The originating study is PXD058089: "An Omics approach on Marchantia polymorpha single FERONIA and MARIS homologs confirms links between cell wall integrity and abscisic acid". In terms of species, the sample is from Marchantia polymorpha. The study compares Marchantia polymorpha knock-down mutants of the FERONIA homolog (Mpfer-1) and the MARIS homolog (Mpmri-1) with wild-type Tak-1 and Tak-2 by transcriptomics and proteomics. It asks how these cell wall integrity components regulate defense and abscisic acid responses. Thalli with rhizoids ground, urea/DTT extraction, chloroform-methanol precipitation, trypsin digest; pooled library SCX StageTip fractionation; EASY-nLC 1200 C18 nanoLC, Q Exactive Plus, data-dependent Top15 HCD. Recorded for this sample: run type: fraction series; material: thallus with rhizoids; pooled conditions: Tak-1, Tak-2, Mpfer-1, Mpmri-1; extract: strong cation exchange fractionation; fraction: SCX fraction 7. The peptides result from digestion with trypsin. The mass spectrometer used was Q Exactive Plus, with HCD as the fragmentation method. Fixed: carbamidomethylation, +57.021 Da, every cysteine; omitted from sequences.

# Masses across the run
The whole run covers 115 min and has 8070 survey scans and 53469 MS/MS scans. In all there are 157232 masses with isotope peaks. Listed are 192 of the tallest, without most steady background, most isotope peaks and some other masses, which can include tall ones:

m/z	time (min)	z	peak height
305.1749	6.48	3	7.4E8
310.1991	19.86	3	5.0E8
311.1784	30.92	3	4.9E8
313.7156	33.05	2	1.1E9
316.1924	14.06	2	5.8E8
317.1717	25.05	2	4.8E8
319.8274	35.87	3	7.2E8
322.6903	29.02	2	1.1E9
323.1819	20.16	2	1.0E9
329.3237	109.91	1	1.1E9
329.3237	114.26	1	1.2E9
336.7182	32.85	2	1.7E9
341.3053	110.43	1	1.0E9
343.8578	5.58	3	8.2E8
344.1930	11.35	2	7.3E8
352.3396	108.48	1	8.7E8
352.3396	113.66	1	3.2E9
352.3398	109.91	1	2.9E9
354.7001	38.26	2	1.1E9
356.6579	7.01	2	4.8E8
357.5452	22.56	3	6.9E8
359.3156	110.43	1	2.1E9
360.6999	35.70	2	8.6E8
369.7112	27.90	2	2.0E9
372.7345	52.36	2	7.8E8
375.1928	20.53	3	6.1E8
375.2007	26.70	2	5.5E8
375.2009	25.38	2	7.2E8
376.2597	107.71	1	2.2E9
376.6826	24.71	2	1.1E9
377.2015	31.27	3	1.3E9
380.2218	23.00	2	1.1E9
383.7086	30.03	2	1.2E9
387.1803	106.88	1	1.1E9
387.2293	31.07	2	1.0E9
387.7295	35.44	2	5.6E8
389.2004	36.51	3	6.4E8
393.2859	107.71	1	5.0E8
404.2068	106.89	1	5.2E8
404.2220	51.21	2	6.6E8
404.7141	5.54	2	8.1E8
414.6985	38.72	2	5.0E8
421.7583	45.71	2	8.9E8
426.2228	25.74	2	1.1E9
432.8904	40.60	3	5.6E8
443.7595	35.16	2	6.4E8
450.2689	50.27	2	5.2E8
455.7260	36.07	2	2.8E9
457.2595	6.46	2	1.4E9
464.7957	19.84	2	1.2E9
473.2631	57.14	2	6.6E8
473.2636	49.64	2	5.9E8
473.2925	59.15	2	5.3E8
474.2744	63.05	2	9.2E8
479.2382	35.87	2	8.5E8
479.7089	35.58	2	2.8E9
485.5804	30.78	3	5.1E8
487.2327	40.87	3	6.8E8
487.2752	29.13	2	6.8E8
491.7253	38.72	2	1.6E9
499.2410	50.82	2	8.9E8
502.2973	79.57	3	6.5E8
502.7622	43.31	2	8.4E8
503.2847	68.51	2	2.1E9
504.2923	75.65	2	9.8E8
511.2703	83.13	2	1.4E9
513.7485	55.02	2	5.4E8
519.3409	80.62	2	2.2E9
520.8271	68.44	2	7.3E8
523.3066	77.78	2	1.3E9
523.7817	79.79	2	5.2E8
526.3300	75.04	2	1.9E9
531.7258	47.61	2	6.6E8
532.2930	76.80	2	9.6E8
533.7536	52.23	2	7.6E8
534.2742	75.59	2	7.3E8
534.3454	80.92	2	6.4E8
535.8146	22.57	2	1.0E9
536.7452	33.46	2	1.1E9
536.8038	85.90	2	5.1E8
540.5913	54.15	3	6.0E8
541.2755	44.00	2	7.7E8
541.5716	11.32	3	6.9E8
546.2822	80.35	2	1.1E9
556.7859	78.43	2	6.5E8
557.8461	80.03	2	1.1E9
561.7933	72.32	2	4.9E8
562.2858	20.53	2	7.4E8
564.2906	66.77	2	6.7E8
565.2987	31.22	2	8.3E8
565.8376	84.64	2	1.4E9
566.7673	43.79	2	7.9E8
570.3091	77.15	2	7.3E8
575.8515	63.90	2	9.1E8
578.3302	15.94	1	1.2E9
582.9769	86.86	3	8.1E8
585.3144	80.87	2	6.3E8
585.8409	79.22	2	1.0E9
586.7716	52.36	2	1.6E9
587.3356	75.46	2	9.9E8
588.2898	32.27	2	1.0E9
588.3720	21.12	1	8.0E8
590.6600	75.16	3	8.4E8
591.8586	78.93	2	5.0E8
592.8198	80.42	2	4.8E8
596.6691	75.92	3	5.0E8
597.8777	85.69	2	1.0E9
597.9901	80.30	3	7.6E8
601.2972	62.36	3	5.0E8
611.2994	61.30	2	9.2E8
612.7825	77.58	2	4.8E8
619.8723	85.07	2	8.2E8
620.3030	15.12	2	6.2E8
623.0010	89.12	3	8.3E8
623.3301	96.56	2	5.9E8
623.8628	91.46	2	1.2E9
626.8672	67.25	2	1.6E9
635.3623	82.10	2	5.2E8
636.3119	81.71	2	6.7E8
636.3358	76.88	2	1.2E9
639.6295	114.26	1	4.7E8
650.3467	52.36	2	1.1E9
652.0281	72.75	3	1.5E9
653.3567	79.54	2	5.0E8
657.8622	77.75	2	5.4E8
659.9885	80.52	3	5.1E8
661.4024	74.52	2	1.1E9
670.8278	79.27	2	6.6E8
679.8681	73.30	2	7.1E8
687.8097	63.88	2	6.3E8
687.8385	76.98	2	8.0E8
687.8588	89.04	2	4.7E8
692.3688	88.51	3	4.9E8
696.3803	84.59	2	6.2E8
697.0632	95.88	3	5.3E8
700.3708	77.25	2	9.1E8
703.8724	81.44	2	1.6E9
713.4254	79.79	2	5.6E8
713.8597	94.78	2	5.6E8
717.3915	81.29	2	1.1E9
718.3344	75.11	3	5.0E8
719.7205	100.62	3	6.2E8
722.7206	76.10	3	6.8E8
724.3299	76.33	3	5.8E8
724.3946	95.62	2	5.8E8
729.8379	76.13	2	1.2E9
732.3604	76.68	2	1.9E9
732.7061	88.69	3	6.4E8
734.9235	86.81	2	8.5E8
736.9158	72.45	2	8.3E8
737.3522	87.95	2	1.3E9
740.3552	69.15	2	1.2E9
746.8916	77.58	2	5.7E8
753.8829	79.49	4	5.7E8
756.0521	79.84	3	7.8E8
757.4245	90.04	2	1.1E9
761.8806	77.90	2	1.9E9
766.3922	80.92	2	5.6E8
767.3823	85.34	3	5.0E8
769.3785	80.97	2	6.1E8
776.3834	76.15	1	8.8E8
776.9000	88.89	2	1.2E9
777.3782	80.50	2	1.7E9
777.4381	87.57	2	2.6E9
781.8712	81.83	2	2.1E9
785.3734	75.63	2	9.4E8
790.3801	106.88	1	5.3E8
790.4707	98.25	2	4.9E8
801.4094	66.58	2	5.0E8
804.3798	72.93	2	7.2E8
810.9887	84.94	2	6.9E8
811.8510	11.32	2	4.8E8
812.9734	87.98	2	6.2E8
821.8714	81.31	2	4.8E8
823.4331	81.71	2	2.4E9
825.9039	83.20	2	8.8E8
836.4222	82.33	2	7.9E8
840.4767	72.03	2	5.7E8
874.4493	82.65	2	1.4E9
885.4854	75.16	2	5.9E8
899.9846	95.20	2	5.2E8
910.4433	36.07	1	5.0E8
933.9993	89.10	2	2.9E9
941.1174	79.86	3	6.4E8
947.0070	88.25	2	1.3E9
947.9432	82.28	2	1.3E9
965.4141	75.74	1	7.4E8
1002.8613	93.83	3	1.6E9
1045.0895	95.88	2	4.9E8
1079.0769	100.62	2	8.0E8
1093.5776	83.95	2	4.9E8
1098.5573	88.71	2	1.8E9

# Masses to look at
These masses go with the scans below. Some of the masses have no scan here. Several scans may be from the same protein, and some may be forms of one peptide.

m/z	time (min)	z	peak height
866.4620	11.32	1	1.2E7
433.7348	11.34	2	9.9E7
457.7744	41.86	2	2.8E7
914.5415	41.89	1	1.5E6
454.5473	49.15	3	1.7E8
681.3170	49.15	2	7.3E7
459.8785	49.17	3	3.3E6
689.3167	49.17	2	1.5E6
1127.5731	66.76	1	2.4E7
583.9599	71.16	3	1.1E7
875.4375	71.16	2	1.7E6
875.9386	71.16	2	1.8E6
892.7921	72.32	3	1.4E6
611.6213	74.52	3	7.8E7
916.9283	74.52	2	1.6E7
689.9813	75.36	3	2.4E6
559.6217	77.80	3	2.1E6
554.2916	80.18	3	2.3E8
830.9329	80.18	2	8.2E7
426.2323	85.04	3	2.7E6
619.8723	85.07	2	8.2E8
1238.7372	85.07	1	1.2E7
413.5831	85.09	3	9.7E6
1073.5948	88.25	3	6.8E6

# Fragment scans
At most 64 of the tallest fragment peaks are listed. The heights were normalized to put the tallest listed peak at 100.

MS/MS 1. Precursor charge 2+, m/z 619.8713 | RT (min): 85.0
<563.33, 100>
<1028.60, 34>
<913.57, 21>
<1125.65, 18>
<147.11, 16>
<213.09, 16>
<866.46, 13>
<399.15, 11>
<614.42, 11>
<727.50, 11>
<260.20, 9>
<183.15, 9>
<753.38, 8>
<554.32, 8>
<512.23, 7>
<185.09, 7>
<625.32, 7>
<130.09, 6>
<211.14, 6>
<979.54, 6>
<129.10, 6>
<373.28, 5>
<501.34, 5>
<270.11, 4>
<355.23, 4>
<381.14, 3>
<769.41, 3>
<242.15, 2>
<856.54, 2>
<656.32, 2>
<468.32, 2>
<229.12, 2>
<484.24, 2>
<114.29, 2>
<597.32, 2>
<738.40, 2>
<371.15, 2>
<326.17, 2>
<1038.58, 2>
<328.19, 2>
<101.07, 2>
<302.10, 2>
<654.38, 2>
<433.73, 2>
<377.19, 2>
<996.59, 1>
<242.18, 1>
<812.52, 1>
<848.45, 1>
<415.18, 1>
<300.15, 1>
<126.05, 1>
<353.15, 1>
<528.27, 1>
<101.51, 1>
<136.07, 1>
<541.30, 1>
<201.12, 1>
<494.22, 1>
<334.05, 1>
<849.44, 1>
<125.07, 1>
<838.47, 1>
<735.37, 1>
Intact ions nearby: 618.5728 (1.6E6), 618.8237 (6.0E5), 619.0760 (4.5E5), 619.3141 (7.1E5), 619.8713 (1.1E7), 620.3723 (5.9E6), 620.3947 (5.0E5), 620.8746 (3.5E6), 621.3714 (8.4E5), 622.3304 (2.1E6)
Best match: IPDGEILQIIK, 0.99
Labelled peaks:
m/z 101.07: imm. Q
m/z 129.10: y1-H2O
m/z 130.09: y1-NH3
m/z 147.11: y1
m/z 183.15: a2
m/z 185.09: internal-PD-CO
m/z 211.14: b2
m/z 213.09: internal-PD
m/z 242.15: internal-LQ
m/z 242.18: y2-H2O
m/z 260.20: y2
m/z 270.11: internal-PDG
m/z 300.15: internal-GEI
m/z 302.10: internal-DGE
m/z 326.17: b3
m/z 355.23: internal-ILQ
m/z 373.28: y3
m/z 399.15: internal-PDGE
m/z 415.18: internal-DGEI
m/z 468.32: internal-ILQI
m/z 484.24: a5
m/z 494.22: b5-H2O
m/z 501.34: y4
m/z 512.23: b5
m/z 554.32: y10-H2O^2
m/z 563.33: y10^2
m/z 597.32: a6
m/z 614.42: y5
m/z 625.32: b6
m/z 727.50: y6
m/z 738.40: b7
m/z 838.47: a8
m/z 848.45: b8-H2O
m/z 849.44: b8-NH3
m/z 856.54: y7
m/z 866.46: b8
m/z 913.57: y8
m/z 979.54: b9
m/z 1028.60: y9
m/z 1125.65: y10

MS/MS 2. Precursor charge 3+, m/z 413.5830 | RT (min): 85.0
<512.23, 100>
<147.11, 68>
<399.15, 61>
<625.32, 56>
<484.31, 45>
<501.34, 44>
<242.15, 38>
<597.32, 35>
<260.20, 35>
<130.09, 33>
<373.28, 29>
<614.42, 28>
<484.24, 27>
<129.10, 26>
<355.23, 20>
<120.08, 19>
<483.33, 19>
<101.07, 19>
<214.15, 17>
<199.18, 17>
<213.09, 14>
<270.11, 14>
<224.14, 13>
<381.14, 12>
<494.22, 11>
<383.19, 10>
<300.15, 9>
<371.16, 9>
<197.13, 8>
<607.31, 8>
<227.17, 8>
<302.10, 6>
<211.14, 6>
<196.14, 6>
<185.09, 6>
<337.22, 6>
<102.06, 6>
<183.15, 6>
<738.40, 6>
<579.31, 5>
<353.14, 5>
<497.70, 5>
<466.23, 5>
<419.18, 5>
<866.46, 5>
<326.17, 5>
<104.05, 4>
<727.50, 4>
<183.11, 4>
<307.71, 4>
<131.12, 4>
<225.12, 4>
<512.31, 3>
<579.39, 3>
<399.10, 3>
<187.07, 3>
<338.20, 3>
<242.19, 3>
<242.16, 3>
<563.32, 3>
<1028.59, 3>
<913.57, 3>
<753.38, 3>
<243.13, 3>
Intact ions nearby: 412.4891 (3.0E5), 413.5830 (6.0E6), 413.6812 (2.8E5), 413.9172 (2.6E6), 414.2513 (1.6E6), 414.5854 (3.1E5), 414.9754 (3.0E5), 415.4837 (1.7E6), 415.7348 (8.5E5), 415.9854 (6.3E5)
The same neutral mass as scan 1, at another charge and at about the same time. Shared peaks include that scan's y2, y3, y4, y5, y6, y8, y9 and y10^2.
Best match: IPDGEILQIIK, 0.99
Labelled peaks:
m/z 101.07: imm. Q
m/z 102.06: imm. E
m/z 129.10: y1-H2O
m/z 130.09: y1-NH3
m/z 147.11: y1
m/z 183.15: a2
m/z 185.09: internal-PD-CO
m/z 187.07: internal-GE
m/z 199.18: internal-IL-CO
m/z 211.14: b2
m/z 213.09: internal-PD
m/z 214.15: internal-LQ-CO
m/z 225.12: internal-EI-H2O
m/z 227.17: internal-IL
m/z 242.15: internal-LQ
m/z 242.19: y2-H2O
m/z 243.13: internal-EI
m/z 260.20: y2
m/z 270.11: internal-PDG
m/z 300.15: internal-GEI
m/z 302.10: internal-DGE
m/z 307.71: y5^2
m/z 326.17: b3
m/z 355.23: internal-ILQ
m/z 373.28: y3
m/z 383.19: b4
m/z 399.15: internal-PDGE
m/z 483.33: y4-H2O
m/z 484.24: a5
m/z 484.31: y4-NH3
m/z 494.22: b5-H2O
m/z 501.34: y4
m/z 512.23: b5
m/z 563.32: y10^2
m/z 597.32: a6
m/z 607.31: b6-H2O
m/z 614.42: y5
m/z 625.32: b6
m/z 727.50: y6
m/z 738.40: b7
m/z 866.46: b8
m/z 913.57: y8
m/z 1028.59: y9

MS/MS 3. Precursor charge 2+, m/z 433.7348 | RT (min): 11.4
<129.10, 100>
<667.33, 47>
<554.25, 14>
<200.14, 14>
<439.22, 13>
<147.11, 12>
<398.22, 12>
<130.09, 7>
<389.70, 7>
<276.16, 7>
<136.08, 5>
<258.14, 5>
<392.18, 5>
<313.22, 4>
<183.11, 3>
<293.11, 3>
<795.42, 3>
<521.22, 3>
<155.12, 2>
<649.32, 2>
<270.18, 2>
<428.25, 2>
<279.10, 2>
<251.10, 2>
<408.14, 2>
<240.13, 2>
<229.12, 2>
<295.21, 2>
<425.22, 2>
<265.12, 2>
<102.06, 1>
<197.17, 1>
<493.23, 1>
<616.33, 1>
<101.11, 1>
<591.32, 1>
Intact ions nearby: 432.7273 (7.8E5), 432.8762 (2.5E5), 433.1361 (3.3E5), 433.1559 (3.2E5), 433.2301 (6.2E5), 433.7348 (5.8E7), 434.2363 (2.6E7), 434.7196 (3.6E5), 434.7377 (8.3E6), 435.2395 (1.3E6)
Best match: AKIDYEK, 0.99
Labelled peaks:
m/z 101.11: imm. K
m/z 102.06: imm. E
m/z 129.10: y1-H2O
m/z 130.09: y1-NH3
m/z 136.08: imm. Y
m/z 147.11: y1
m/z 183.11: b2-NH3
m/z 200.14: b2
m/z 229.12: internal-ID
m/z 251.10: internal-DY-CO
m/z 258.14: y2-H2O
m/z 265.12: internal-YE-CO
m/z 276.16: y2
m/z 279.10: internal-DY
m/z 293.11: internal-YE
m/z 295.21: b3-H2O
m/z 313.22: b3
m/z 389.70: y6-NH3^2
m/z 392.18: internal-IDY
m/z 398.22: y6^2
m/z 408.14: internal-DYE
m/z 425.22: precursor-NH3^2
m/z 428.25: b4
m/z 439.22: y3
m/z 521.22: internal-IDYE
m/z 554.25: y4
m/z 591.32: b5
m/z 649.32: y5-H2O
m/z 667.33: y5
m/z 795.42: y6

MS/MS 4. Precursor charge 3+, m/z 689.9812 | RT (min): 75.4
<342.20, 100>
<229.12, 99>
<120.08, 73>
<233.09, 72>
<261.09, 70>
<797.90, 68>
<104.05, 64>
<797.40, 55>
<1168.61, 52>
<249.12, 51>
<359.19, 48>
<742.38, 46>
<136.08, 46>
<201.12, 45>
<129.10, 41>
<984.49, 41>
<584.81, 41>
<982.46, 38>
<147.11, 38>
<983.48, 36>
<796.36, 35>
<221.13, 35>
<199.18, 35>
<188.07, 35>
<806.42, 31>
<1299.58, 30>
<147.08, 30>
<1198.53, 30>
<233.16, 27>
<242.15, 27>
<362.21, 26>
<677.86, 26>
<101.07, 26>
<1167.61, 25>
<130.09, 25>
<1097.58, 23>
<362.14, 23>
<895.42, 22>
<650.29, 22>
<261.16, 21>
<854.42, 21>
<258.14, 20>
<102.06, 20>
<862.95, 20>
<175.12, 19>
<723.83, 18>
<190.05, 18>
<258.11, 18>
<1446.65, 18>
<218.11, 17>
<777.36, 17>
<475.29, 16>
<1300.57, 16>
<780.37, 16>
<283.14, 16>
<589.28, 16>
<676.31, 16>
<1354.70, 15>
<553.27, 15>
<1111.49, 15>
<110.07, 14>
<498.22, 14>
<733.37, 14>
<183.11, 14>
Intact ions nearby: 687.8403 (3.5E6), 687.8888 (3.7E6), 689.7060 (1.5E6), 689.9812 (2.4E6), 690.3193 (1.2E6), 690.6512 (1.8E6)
Best match: METFLFTSESVNEGHPDK, 0.99
Labelled peaks:
m/z 102.06: imm. E
m/z 104.05: imm. M
m/z 110.07: imm. H
m/z 120.08: imm. F
m/z 129.10: y1-H2O
m/z 130.09: y1-NH3
m/z 147.11: y1
m/z 233.09: a2
m/z 261.09: b2
m/z 359.19: y3
m/z 362.14: b3
m/z 362.21: internal-TFL
m/z 553.27: y5
m/z 650.29: y12^2
m/z 723.83: y13^2
m/z 780.37: y14^2
m/z 796.36: y7
m/z 895.42: y8
m/z 982.46: y9
m/z 1111.49: y10
m/z 1198.53: y11
m/z 1299.58: y12
m/z 1446.65: y13
Probable co-eluting peptide: IDLIQESVAINQHESIQK [z=3] - b2 229.12, b3 342.20, y4 475.29, y8 983.48, y10 1167.61

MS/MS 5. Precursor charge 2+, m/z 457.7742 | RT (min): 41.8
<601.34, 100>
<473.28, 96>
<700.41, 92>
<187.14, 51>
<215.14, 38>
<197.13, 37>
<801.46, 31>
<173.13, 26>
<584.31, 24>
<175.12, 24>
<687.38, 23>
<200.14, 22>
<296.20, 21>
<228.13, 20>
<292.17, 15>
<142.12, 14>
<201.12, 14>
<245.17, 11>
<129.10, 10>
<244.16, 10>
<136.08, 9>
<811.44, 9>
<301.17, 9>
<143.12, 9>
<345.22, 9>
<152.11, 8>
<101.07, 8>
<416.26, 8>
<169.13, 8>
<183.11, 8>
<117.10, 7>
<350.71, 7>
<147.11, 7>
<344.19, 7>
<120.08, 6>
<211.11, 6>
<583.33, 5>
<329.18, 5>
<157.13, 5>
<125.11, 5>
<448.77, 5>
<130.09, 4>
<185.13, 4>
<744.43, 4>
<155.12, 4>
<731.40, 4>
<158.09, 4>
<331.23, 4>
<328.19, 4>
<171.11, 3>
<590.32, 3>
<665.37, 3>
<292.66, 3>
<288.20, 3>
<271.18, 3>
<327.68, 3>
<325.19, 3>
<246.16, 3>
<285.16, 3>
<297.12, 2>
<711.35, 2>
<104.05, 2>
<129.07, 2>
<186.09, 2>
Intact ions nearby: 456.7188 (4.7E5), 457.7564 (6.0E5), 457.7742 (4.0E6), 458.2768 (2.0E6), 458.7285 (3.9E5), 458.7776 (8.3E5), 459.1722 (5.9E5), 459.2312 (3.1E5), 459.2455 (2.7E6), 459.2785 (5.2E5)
Best match: LTVQGAGLR, 0.99
Labelled peaks:
m/z 101.07: imm. Q
m/z 129.07: internal-GA
m/z 143.12: internal-GL-CO
m/z 158.09: y1-NH3
m/z 171.11: internal-GL
m/z 173.13: internal-TV-CO
m/z 175.12: y1
m/z 183.11: internal-TV-H2O
m/z 186.09: internal-QG
m/z 187.14: a2
m/z 197.13: b2-H2O
m/z 200.14: internal-VQ-CO
m/z 201.12: internal-TV
m/z 215.14: b2
m/z 228.13: internal-VQ
m/z 271.18: y2-NH3
m/z 285.16: internal-VQG
m/z 288.20: y2
m/z 292.66: y6-NH3^2
m/z 296.20: b3-H2O
m/z 301.17: y6^2
m/z 328.19: y3-NH3
m/z 329.18: internal-TVQ
m/z 345.22: y3
m/z 350.71: y7^2
m/z 416.26: y4
m/z 448.77: precursor-H2O^2
m/z 473.28: y5
m/z 584.31: y6-NH3
m/z 601.34: y6
m/z 700.41: y7
m/z 801.46: y8

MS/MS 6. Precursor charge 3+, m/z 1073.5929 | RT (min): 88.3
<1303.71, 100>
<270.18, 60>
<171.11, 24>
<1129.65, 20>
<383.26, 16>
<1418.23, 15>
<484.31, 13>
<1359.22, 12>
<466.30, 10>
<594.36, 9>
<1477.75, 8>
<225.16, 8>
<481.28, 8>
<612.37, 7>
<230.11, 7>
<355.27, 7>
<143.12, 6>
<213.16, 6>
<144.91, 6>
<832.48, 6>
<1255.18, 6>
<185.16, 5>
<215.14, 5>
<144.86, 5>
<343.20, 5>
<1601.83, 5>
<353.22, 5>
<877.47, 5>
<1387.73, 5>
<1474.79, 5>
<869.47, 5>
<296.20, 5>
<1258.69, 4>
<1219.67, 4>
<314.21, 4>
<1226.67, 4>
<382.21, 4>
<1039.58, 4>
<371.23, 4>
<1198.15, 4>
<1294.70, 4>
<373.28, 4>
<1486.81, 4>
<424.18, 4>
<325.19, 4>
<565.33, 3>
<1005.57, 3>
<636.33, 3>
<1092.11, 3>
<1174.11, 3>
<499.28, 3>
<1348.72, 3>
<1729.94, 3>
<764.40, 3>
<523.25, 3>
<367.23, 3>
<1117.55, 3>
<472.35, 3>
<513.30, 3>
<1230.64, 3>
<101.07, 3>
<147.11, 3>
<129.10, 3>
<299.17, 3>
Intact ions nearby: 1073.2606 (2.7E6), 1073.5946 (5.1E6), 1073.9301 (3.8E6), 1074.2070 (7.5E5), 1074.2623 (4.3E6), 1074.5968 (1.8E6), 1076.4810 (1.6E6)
Best match: AVVITQPGGPDVLQLKDVEEPSLGSSEVLIK selected as M+1, 0.99
Labelled peaks:
m/z 101.07: imm. Q
m/z 129.10: y1-H2O
m/z 143.12: a2
m/z 147.11: y1
m/z 171.11: b2
m/z 185.16: internal-VI-CO
m/z 213.16: internal-VI
m/z 215.14: internal-IT
m/z 230.11: internal-TQ
m/z 270.18: b3
m/z 296.20: internal-VIT-H2O
m/z 314.21: internal-VIT
m/z 325.19: internal-ITQ-H2O
m/z 343.20: internal-ITQ
m/z 355.27: y3-H2O
m/z 373.28: y3
m/z 383.26: b4
m/z 424.18: internal-PGGPD
m/z 466.30: b5-H2O
m/z 472.35: y4
m/z 484.31: b5
m/z 523.25: internal-PGGPDV
m/z 565.33: y11^2
m/z 594.36: b6-H2O
m/z 612.37: b6
m/z 832.48: y8
m/z 1092.11: y20^2
m/z 1129.65: y11
m/z 1198.15: y22^2
m/z 1226.67: y23^2
m/z 1255.18: y24^2
m/z 1258.69: y12
m/z 1294.70: y25-H2O^2
m/z 1303.71: y25^2
m/z 1359.22: y26-NH3^2
m/z 1387.73: y13
m/z 1418.23: y27^2
m/z 1474.79: y28^2
m/z 1486.81: y14
m/z 1601.83: y15
m/z 1729.94: y16

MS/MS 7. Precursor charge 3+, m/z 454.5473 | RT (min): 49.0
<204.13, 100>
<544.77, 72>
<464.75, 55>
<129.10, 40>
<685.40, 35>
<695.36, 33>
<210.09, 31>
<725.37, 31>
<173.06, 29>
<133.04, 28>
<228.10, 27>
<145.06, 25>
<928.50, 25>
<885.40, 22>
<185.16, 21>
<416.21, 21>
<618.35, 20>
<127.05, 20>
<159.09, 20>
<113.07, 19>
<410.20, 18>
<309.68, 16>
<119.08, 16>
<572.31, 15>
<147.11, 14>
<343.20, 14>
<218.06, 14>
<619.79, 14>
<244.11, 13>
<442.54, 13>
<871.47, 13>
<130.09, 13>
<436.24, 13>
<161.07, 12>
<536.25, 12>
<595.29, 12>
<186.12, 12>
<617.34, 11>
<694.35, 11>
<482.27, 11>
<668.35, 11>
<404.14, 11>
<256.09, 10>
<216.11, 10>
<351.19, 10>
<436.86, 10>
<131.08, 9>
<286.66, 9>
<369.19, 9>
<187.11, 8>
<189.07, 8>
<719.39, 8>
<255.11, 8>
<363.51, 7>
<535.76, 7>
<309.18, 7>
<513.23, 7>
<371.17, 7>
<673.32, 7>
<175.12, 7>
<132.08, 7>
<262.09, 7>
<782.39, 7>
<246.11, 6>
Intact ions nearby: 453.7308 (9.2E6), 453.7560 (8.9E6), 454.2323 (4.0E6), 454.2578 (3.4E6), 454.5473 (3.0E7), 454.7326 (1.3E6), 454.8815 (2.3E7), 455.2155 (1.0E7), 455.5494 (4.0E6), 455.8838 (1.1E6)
Best match: DGTCGWLRPDGK, 0.99
Labelled peaks:
m/z 129.10: y1-H2O
m/z 130.09: y1-NH3
m/z 133.04: imm. C(cam)
m/z 145.06: a2
m/z 147.11: y1
m/z 159.09: imm. W
m/z 173.06: b2
m/z 186.12: y2-H2O
m/z 187.11: y2-NH3
m/z 204.13: y2
m/z 216.11: internal-GW-CO
m/z 218.06: internal-CG
m/z 244.11: internal-GW
m/z 246.11: a3
m/z 256.09: b3-H2O
m/z 262.09: internal-TC
m/z 286.66: y5^2
m/z 343.20: y6^2
m/z 363.51: y9^3
m/z 369.19: internal-RPD
m/z 404.14: internal-CGW
m/z 416.21: y4
m/z 436.24: y7^2
m/z 464.75: y8^2
m/z 482.27: internal-LRPD
m/z 513.23: b9-H2O^2
m/z 535.76: y9-H2O^2
m/z 536.25: y9-NH3^2
m/z 544.77: y9^2
m/z 572.31: y5
m/z 595.29: y10^2
m/z 685.40: y6
m/z 871.47: y7
m/z 928.50: y8

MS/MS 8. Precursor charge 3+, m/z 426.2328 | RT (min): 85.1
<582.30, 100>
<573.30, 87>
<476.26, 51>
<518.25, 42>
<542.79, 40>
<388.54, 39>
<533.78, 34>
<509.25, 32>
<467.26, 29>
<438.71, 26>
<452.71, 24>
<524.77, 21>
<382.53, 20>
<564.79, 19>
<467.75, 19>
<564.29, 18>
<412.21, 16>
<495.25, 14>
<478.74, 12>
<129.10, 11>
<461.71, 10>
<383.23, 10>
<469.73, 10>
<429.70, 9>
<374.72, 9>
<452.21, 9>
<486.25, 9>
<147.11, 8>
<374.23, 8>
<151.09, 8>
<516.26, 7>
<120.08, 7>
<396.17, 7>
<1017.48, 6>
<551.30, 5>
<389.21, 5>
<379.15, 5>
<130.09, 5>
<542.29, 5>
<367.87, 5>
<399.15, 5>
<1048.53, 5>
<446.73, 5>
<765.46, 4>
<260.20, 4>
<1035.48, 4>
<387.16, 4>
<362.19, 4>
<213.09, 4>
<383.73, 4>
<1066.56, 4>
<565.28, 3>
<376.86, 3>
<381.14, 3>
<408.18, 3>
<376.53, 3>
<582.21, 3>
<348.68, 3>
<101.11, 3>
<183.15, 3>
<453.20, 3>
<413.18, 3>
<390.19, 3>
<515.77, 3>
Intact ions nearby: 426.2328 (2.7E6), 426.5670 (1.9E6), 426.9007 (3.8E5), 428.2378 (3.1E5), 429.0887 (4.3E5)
Best match: no peptide assigned

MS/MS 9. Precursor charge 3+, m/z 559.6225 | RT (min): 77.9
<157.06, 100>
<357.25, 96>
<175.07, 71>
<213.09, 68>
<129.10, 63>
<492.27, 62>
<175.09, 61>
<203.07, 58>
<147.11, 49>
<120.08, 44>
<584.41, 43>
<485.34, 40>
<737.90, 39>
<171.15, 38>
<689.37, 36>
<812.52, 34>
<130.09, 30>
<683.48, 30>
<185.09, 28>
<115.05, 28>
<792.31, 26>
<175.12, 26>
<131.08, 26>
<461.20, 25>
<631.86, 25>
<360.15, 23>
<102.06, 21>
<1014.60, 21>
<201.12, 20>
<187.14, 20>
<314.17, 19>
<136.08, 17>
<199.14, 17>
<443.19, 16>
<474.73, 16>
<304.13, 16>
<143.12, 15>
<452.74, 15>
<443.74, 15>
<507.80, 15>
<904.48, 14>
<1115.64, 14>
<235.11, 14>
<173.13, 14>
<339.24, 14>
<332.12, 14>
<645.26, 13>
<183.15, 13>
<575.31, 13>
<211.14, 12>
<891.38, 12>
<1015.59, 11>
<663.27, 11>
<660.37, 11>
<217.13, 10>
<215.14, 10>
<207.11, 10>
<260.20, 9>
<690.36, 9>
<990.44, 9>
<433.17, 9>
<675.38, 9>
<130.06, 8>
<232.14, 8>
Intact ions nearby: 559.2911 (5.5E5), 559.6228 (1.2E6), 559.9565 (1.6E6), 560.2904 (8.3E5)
Best match: SDPDFTW[Oxidation]EVVKPLK, 0.90
Labelled peaks:
m/z 102.06: imm. E
m/z 120.08: imm. F
m/z 129.10: y1-H2O
m/z 130.09: y1-NH3
m/z 147.11: y1
m/z 171.15: internal-VV-CO
m/z 175.07: a2
m/z 183.15: internal-PL-CO
m/z 185.09: internal-DP-CO
m/z 199.14: internal-VV
m/z 203.07: b2
m/z 211.14: internal-PL
m/z 213.09: internal-DP
m/z 260.20: y2
m/z 304.13: internal-TW[Oxidation]
m/z 339.24: y3-H2O
m/z 357.25: y3
m/z 360.15: internal-PDF
m/z 433.17: internal-TW[Oxidation]E
m/z 461.20: internal-PDFT
m/z 485.34: y4
m/z 492.27: y12^3
m/z 507.80: y8^2
m/z 584.41: y5
m/z 631.86: y10^2
m/z 663.27: internal-PDFTW[Oxidation]
m/z 683.48: y6
m/z 689.37: y11^2
m/z 737.90: y12^2
m/z 792.31: internal-PDFTW[Oxidation]E
m/z 812.52: y7
m/z 1014.60: y8
m/z 1115.64: y9

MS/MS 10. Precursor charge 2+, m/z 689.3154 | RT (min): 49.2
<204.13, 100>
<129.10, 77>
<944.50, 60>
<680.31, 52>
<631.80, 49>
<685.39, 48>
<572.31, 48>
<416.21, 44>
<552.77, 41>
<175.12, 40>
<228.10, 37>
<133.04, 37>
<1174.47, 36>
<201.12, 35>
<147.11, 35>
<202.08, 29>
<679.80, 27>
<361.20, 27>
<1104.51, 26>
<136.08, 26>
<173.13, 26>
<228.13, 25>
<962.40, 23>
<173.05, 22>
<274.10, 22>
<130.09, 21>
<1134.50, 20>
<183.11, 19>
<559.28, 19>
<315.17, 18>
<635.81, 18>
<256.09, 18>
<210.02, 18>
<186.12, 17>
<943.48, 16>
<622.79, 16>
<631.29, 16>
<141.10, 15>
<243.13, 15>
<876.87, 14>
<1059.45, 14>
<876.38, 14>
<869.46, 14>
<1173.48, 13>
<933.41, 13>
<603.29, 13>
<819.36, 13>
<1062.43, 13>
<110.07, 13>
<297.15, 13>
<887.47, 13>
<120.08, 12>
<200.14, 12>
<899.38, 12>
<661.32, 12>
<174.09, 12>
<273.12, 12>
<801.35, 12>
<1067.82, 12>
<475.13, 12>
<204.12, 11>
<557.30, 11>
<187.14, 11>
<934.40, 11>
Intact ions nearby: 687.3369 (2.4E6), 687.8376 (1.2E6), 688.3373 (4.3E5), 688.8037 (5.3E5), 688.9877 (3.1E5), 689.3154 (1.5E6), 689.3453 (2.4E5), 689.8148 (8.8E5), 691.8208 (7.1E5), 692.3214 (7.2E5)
Compared with scan 7, the neutral mass is about 16.00 Da heavier. Recurring here: scan 7's b2, y1, y2, y4, y5 and y6. Moved by the same mass, divided by the ion's charge: that scan's y7 to 887.47, y8 to 944.50, y9^2 to 552.77, y10^2 to 603.29.
Best match: DGTCGW[Oxidation]LRPDGK, 0.90
Labelled peaks:
m/z 129.10: y1-H2O
m/z 130.09: y1-NH3
m/z 133.04: imm. C(cam)
m/z 147.11: y1
m/z 173.05: b2
m/z 186.12: y2-H2O
m/z 204.13: y2
m/z 256.09: b3-H2O
m/z 274.10: b3
m/z 416.21: y4
m/z 552.77: y9^2
m/z 572.31: y5
m/z 603.29: y10^2
m/z 622.79: y11-H2O^2
m/z 631.80: y11^2
m/z 680.31: precursor-H2O^2
m/z 685.39: y6
m/z 869.46: y7-H2O
m/z 887.47: y7
m/z 944.50: y8
m/z 962.40: b8
m/z 1059.45: b9
m/z 1104.51: y9
m/z 1174.47: b10

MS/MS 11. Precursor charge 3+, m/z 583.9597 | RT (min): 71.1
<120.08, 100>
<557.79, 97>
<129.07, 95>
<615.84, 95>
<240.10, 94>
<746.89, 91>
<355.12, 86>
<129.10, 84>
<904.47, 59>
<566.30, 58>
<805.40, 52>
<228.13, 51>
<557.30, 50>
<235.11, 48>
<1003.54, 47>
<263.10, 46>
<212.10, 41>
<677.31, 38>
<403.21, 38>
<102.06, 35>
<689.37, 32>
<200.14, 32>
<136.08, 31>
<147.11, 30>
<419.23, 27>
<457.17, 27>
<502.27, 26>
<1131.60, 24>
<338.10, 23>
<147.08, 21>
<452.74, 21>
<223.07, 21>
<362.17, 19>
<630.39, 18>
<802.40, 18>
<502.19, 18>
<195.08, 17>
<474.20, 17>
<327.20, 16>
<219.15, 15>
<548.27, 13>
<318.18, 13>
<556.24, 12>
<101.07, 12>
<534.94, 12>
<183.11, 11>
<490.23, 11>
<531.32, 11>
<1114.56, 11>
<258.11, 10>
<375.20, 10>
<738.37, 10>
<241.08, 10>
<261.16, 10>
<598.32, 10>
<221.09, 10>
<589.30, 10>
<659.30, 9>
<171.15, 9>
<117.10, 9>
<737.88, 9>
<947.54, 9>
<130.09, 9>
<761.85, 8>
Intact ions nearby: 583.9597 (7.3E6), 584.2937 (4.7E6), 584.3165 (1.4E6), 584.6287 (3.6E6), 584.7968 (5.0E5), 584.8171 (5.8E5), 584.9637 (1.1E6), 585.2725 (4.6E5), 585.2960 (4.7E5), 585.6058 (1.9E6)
Best match: EQDFVQVVKEETGNK, 0.99
Labelled peaks:
m/z 101.07: imm. Q
m/z 102.06: a1
m/z 120.08: imm. F
m/z 129.10: y1-H2O
m/z 130.09: y1-NH3
m/z 147.11: y1
m/z 200.14: internal-VQ-CO
m/z 228.13: internal-VQ
m/z 235.11: internal-DF-CO
m/z 240.10: b2-H2O
m/z 241.08: b2-NH3
m/z 258.11: b2
m/z 261.16: y2
m/z 263.10: internal-DF
m/z 318.18: y3
m/z 327.20: internal-VQV
m/z 355.12: b3-H2O
m/z 362.17: internal-DFV
m/z 375.20: internal-FVQ
m/z 403.21: y7^2
m/z 419.23: y4
m/z 452.74: y8^2
m/z 490.23: internal-QDFV
m/z 502.19: b4-H2O
m/z 502.27: y9^2
m/z 548.27: y5
m/z 557.30: y10-H2O^2
m/z 557.79: y10-NH3^2
m/z 566.30: y10^2
m/z 615.84: y11^2
m/z 659.30: y6-H2O
m/z 677.31: y6
m/z 689.37: y12^2
m/z 737.88: y13-H2O^2
m/z 738.37: y13-NH3^2
m/z 746.89: y13^2
m/z 802.40: y14-NH3^2
m/z 805.40: y7
m/z 904.47: y8
m/z 1003.54: y9
m/z 1131.60: y10

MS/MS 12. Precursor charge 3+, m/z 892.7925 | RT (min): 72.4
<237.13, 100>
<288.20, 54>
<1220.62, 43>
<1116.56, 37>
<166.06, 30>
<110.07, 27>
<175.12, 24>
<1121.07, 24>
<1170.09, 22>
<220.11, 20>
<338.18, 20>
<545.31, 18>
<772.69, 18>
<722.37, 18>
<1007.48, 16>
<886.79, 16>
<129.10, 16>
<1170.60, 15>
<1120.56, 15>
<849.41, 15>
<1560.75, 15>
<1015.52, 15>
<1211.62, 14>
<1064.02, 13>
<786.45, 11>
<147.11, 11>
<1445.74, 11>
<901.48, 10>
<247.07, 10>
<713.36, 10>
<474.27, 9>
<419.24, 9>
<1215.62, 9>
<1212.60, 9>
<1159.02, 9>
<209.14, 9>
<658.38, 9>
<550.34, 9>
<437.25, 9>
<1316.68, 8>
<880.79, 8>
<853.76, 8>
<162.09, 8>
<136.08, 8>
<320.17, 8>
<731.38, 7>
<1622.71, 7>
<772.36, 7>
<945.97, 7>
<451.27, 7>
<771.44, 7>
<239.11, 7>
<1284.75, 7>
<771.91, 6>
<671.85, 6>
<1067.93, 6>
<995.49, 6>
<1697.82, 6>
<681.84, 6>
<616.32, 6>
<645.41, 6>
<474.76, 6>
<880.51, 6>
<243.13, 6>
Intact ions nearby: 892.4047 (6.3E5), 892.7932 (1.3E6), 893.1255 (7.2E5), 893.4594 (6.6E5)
Best match: VHTVLISTQHDETVTNDQIAADLR, 0.99
Labelled peaks:
m/z 110.07: imm. H
m/z 175.12: y1
m/z 209.14: a2
m/z 237.13: b2
m/z 239.11: internal-HT
m/z 288.20: y2
m/z 320.17: b3-H2O
m/z 338.18: b3
m/z 419.24: b4-H2O
m/z 437.25: b4
m/z 451.27: internal-HTVL
m/z 474.27: y4
m/z 545.31: y5
m/z 550.34: b5
m/z 616.32: b11^2
m/z 645.41: b6-H2O
m/z 658.38: y6
m/z 671.85: b12-H2O^2
m/z 722.37: b13-H2O^2
m/z 731.38: b13^2
m/z 771.91: b14-H2O^2
m/z 772.36: y14-NH3^2
m/z 786.45: y7
m/z 849.41: y15^2
m/z 886.79: precursor-H2O^3
m/z 901.48: y8
m/z 945.97: b17^2
m/z 1007.48: y18^2
m/z 1015.52: y9
m/z 1064.02: y19^2
m/z 1116.56: y10
m/z 1120.56: y20^2
m/z 1121.07: y20^2 13C
m/z 1170.09: y21^2
m/z 1211.62: y22-H2O^2
m/z 1215.62: y11
m/z 1220.62: y22^2
m/z 1316.68: y12
m/z 1445.74: y13
m/z 1560.75: y14
m/z 1697.82: y15

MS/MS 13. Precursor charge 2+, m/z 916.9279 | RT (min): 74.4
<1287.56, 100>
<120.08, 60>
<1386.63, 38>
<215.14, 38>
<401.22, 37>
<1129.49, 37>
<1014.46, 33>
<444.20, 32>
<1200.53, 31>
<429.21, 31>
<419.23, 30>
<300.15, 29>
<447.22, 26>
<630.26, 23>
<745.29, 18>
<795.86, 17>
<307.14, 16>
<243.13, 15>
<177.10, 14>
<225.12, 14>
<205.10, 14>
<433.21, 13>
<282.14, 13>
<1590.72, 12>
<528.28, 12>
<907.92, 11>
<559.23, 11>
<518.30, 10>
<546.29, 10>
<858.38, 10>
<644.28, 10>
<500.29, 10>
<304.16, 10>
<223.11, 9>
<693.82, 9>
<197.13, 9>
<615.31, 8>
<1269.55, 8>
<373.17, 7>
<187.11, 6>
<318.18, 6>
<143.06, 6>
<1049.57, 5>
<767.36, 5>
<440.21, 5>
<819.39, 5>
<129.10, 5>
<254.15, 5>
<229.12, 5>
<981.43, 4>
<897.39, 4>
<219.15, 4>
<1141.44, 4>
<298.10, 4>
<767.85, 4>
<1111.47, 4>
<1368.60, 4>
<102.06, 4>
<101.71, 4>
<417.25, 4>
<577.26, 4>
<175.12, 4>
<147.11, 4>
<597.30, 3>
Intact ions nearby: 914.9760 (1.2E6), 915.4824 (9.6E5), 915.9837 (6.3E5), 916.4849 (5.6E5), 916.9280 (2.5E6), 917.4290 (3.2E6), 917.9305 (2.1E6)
Best match: EIGFVSADVGLDADHCK, 0.99
Labelled peaks:
m/z 102.06: a1
m/z 120.08: imm. F
m/z 129.10: y1-H2O
m/z 147.11: y1
m/z 177.10: internal-GF-CO
m/z 187.11: internal-VS
m/z 205.10: internal-GF
m/z 215.14: a2
m/z 225.12: b2-H2O
m/z 229.12: internal-LD
m/z 243.13: b2
m/z 282.14: b3-H2O
m/z 298.10: internal-HC
m/z 300.15: b3
m/z 304.16: internal-GFV
m/z 307.14: y2
m/z 318.18: internal-IGF
m/z 373.17: internal-VSAD
m/z 417.25: internal-IGFV
m/z 419.23: a4
m/z 429.21: b4-H2O
m/z 444.20: y3
m/z 447.22: b4
m/z 518.30: a5
m/z 528.28: b5-H2O
m/z 546.29: b5
m/z 559.23: y4
m/z 615.31: b6-H2O
m/z 630.26: y5
m/z 644.28: y12^2
m/z 693.82: y13^2
m/z 745.29: y6
m/z 767.36: y14^2
m/z 795.86: y15^2
m/z 819.39: b8
m/z 858.38: y7
m/z 897.39: y8-H2O
m/z 907.92: precursor-H2O^2
m/z 1014.46: y9
m/z 1111.47: y10-H2O
m/z 1129.49: y10
m/z 1200.53: y11
m/z 1269.55: y12-H2O
m/z 1287.56: y12
m/z 1386.63: y13
m/z 1590.72: y15

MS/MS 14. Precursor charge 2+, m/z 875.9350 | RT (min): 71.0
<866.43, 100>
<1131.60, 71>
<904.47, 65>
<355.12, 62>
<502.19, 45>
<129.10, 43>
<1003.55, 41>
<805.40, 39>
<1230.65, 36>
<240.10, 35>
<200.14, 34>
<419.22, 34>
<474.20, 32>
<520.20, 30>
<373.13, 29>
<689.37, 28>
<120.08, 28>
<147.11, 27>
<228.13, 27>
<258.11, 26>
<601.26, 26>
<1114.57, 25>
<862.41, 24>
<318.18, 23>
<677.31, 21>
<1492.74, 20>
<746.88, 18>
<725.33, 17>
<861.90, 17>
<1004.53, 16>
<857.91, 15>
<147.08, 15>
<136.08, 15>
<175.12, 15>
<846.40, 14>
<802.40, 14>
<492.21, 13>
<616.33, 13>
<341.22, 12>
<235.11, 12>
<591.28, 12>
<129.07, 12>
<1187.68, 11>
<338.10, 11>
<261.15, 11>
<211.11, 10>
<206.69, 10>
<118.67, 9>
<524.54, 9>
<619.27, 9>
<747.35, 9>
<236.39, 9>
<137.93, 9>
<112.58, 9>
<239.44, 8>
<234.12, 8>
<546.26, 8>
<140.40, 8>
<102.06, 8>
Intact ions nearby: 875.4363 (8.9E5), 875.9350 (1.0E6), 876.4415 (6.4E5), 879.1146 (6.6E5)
Best match: EQDFVQVVKEETGNK selected as M+1, 0.99
Labelled peaks:
m/z 102.06: a1
m/z 120.08: imm. F
m/z 129.10: y1-H2O
m/z 147.11: y1
m/z 200.14: internal-VQ-CO
m/z 228.13: internal-VQ
m/z 240.10: b2-H2O
m/z 258.11: b2
m/z 261.15: y2
m/z 318.18: y3
m/z 355.12: b3-H2O
m/z 373.13: b3
m/z 419.22: y4
m/z 492.21: a4
m/z 502.19: b4-H2O
m/z 520.20: b4
m/z 591.28: a5
m/z 601.26: b5-H2O
m/z 619.27: b5
m/z 677.31: y6
m/z 689.37: y12^2
m/z 746.88: y13^2
m/z 802.40: y14-NH3^2
m/z 805.40: y7
m/z 846.40: b7
m/z 866.43: precursor-H2O^2
m/z 904.47: y8
m/z 1003.55: y9
m/z 1114.57: y10-NH3
m/z 1131.60: y10
m/z 1230.65: y11
m/z 1492.74: y13

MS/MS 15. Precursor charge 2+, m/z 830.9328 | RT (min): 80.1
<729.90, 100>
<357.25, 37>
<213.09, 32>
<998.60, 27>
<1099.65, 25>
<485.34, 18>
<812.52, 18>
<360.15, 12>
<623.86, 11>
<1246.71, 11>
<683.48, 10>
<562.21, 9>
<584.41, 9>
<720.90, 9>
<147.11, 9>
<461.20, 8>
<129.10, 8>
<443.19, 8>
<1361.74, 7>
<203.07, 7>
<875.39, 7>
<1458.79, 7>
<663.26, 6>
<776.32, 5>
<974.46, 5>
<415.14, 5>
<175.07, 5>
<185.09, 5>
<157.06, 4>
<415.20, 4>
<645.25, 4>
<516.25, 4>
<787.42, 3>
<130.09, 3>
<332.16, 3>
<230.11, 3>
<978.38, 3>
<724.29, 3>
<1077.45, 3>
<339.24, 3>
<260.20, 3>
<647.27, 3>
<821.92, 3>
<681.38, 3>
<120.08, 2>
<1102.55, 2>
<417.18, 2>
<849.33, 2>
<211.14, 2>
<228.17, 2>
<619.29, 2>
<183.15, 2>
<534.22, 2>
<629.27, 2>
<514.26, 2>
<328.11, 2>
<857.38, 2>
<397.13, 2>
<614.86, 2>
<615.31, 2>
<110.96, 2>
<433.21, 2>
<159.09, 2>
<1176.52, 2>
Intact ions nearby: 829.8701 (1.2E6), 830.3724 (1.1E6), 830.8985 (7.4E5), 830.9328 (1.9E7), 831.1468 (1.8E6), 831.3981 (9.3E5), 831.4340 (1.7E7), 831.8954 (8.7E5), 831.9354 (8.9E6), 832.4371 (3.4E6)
Compared with scan 9, this peptide measures about 15.99 Da lighter. Shared peaks include scan 9's b2, y1, y2, y3, y4, y5, y6 and y7. Shifted by that mass, divided by the ion's charge: scan 9's y8 to 998.60, y9 to 1099.65, y10^2 to 623.86, y11^2 to 681.38, y12^2 to 729.90.
Best match: SDPDFTWEVVKPLK, 0.99
Labelled peaks:
m/z 120.08: imm. F
m/z 129.10: y1-H2O
m/z 130.09: y1-NH3
m/z 147.11: y1
m/z 159.09: imm. W
m/z 175.07: a2
m/z 183.15: internal-PL-CO
m/z 185.09: internal-DP-CO
m/z 203.07: b2
m/z 211.14: internal-PL
m/z 213.09: internal-DP
m/z 228.17: internal-VK
m/z 260.20: y2
m/z 328.11: internal-DPD
m/z 339.24: y3-H2O
m/z 357.25: y3
m/z 360.15: internal-PDF
m/z 397.13: b4-H2O
m/z 415.14: b4
m/z 415.20: internal-WEV
m/z 417.18: internal-TWE
m/z 461.20: internal-PDFT
m/z 485.34: y4
m/z 514.26: internal-WEVV
m/z 516.25: internal-TWEV
m/z 534.22: a5
m/z 562.21: b5
m/z 584.41: y5
m/z 614.86: y10-H2O^2
m/z 623.86: y10^2
m/z 645.25: b6-H2O
m/z 663.26: b6
m/z 681.38: y11^2
m/z 683.48: y6
m/z 720.90: y12-H2O^2
m/z 729.90: y12^2
m/z 776.32: internal-PDFTWE
m/z 787.42: y13^2
m/z 812.52: y7
m/z 821.92: precursor-H2O^2
m/z 849.33: b7
m/z 978.38: b8
m/z 998.60: y8
m/z 1077.45: b9
m/z 1099.65: y9
m/z 1176.52: b10
m/z 1246.71: y10
m/z 1361.74: y11
m/z 1458.79: y12

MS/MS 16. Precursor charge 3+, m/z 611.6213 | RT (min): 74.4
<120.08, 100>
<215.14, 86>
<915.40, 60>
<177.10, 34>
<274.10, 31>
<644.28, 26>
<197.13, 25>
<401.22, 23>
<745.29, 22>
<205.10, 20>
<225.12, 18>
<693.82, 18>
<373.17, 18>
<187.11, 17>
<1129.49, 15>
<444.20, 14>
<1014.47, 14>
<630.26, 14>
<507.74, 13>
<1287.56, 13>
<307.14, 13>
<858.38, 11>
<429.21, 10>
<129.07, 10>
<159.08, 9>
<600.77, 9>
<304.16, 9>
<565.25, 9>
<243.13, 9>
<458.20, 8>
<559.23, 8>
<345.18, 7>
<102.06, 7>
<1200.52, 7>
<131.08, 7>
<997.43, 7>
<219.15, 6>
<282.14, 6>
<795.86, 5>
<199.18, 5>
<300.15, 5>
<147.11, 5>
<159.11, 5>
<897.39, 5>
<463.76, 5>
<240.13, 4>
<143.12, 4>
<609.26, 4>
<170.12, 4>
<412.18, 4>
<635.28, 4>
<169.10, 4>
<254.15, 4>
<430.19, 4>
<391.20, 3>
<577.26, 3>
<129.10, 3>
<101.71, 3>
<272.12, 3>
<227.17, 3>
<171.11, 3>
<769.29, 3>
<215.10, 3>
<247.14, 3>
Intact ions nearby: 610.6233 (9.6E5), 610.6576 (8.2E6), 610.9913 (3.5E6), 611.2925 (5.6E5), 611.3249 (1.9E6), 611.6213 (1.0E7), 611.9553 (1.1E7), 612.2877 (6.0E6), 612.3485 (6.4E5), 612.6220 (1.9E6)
Same neutral mass as scan 13, in a different charge state and at about the same time. Shared peaks include that scan's y7, y9, y10, y11, y12, y12^2, y13^2 and y15^2.
Best match: EIGFVSADVGLDADHCK, 0.99
Labelled peaks:
m/z 102.06: a1
m/z 120.08: imm. F
m/z 129.10: y1-H2O
m/z 131.08: internal-SA-CO
m/z 143.12: internal-IG-CO
m/z 147.11: y1
m/z 159.08: internal-SA
m/z 159.11: internal-VS-CO
m/z 169.10: internal-VS-H2O
m/z 171.11: internal-IG
m/z 177.10: internal-GF-CO
m/z 187.11: internal-VS
m/z 205.10: internal-GF
m/z 215.10: internal-DV
m/z 215.14: a2
m/z 219.15: internal-FV-CO
m/z 225.12: b2-H2O
m/z 243.13: b2
m/z 247.14: internal-FV
m/z 272.12: internal-DVG
m/z 274.10: internal-SAD
m/z 282.14: b3-H2O
m/z 300.15: b3
m/z 304.16: internal-GFV
m/z 307.14: y2
m/z 373.17: internal-VSAD
m/z 391.20: internal-GFVS
m/z 429.21: b4-H2O
m/z 444.20: y3
m/z 458.20: y8^2
m/z 507.74: y9^2
m/z 559.23: y4
m/z 565.25: y10^2
m/z 600.77: y11^2
m/z 630.26: y5
m/z 635.28: y12-H2O^2
m/z 644.28: y12^2
m/z 693.82: y13^2
m/z 745.29: y6
m/z 795.86: y15^2
m/z 858.38: y7
m/z 897.39: y8-H2O
m/z 915.40: y8
m/z 1014.47: y9
m/z 1129.49: y10
m/z 1200.52: y11
m/z 1287.56: y12

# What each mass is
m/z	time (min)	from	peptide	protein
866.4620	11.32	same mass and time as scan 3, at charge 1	AKIDYEK	S-adenosylmethionine synthase (A0A2R6VYI4)
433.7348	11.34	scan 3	AKIDYEK	S-adenosylmethionine synthase (A0A2R6VYI4)
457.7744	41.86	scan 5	LTVQGAGLR	Enoyl reductase (ER) domain-containing protein (A0A176VRH3)
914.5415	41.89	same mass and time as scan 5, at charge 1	LTVQGAGLR	Enoyl reductase (ER) domain-containing protein (A0A176VRH3)
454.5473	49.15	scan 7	DGTCGWLRPDGK	S-adenosylmethionine synthase (A0A2R6VYI4)
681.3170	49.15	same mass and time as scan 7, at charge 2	DGTCGWLRPDGK	S-adenosylmethionine synthase (A0A2R6VYI4)
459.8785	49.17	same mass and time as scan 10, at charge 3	DGTCGW[Oxidation]LRPDGK	S-adenosylmethionine synthase (A0A2R6VYI4)
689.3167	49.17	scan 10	DGTCGW[Oxidation]LRPDGK	S-adenosylmethionine synthase (A0A2R6VYI4)
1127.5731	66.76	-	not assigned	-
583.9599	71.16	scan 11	EQDFVQVVKEETGNK	Enoyl reductase (ER) domain-containing protein (A0A176VRH3)
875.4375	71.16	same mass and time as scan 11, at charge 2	EQDFVQVVKEETGNK	Enoyl reductase (ER) domain-containing protein (A0A176VRH3)
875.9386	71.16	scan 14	EQDFVQVVKEETGNK selected as M+1	Enoyl reductase (ER) domain-containing protein (A0A176VRH3)
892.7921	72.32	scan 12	VHTVLISTQHDETVTNDQIAADLR	S-adenosylmethionine synthase (A0A2R6VYI4)
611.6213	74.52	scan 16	EIGFVSADVGLDADHCK	S-adenosylmethionine synthase (A0A2R6VYI4)
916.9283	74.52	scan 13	EIGFVSADVGLDADHCK	S-adenosylmethionine synthase (A0A2R6VYI4)
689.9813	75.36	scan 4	METFLFTSESVNEGHPDK	S-adenosylmethionine synthase (A0A2R6VYI4)
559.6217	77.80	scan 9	SDPDFTW[Oxidation]EVVKPLK	S-adenosylmethionine synthase (A0A2R6VYI4)
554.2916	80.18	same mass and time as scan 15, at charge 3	SDPDFTWEVVKPLK	S-adenosylmethionine synthase (A0A2R6VYI4)
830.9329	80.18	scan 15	SDPDFTWEVVKPLK	S-adenosylmethionine synthase (A0A2R6VYI4)
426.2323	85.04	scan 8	not assigned	-
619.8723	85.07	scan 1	IPDGEILQIIK	S-adenosylmethionine synthase (A0A2R6VYI4)
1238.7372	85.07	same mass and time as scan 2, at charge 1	IPDGEILQIIK	S-adenosylmethionine synthase (A0A2R6VYI4)
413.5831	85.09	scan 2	IPDGEILQIIK	S-adenosylmethionine synthase (A0A2R6VYI4)
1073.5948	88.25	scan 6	AVVITQPGGPDVLQLKDVEEPSLGSSEVLIK selected as M+1	Enoyl reductase (ER) domain-containing protein (A0A176VRH3)

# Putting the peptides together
- Scans 1, 2, 3, 4, 7, 9, 10, 12, 13, 15 and 16: 7 peptides of S-adenosylmethionine synthase (MARPO_0657s0001, A0A2R6VYI4). These scans cover residues 1-18, 61-67, 75-91, 158-169, 188-211, 328-338 and 374-387 of its 393 residues.
- Scans 5, 6, 11 and 14: 3 peptides of Enoyl reductase (ER) domain-containing protein (AXG93_620s1240, A0A176VRH3). These scans cover residues 23-53, 213-227 and 277-285 of its 345 residues.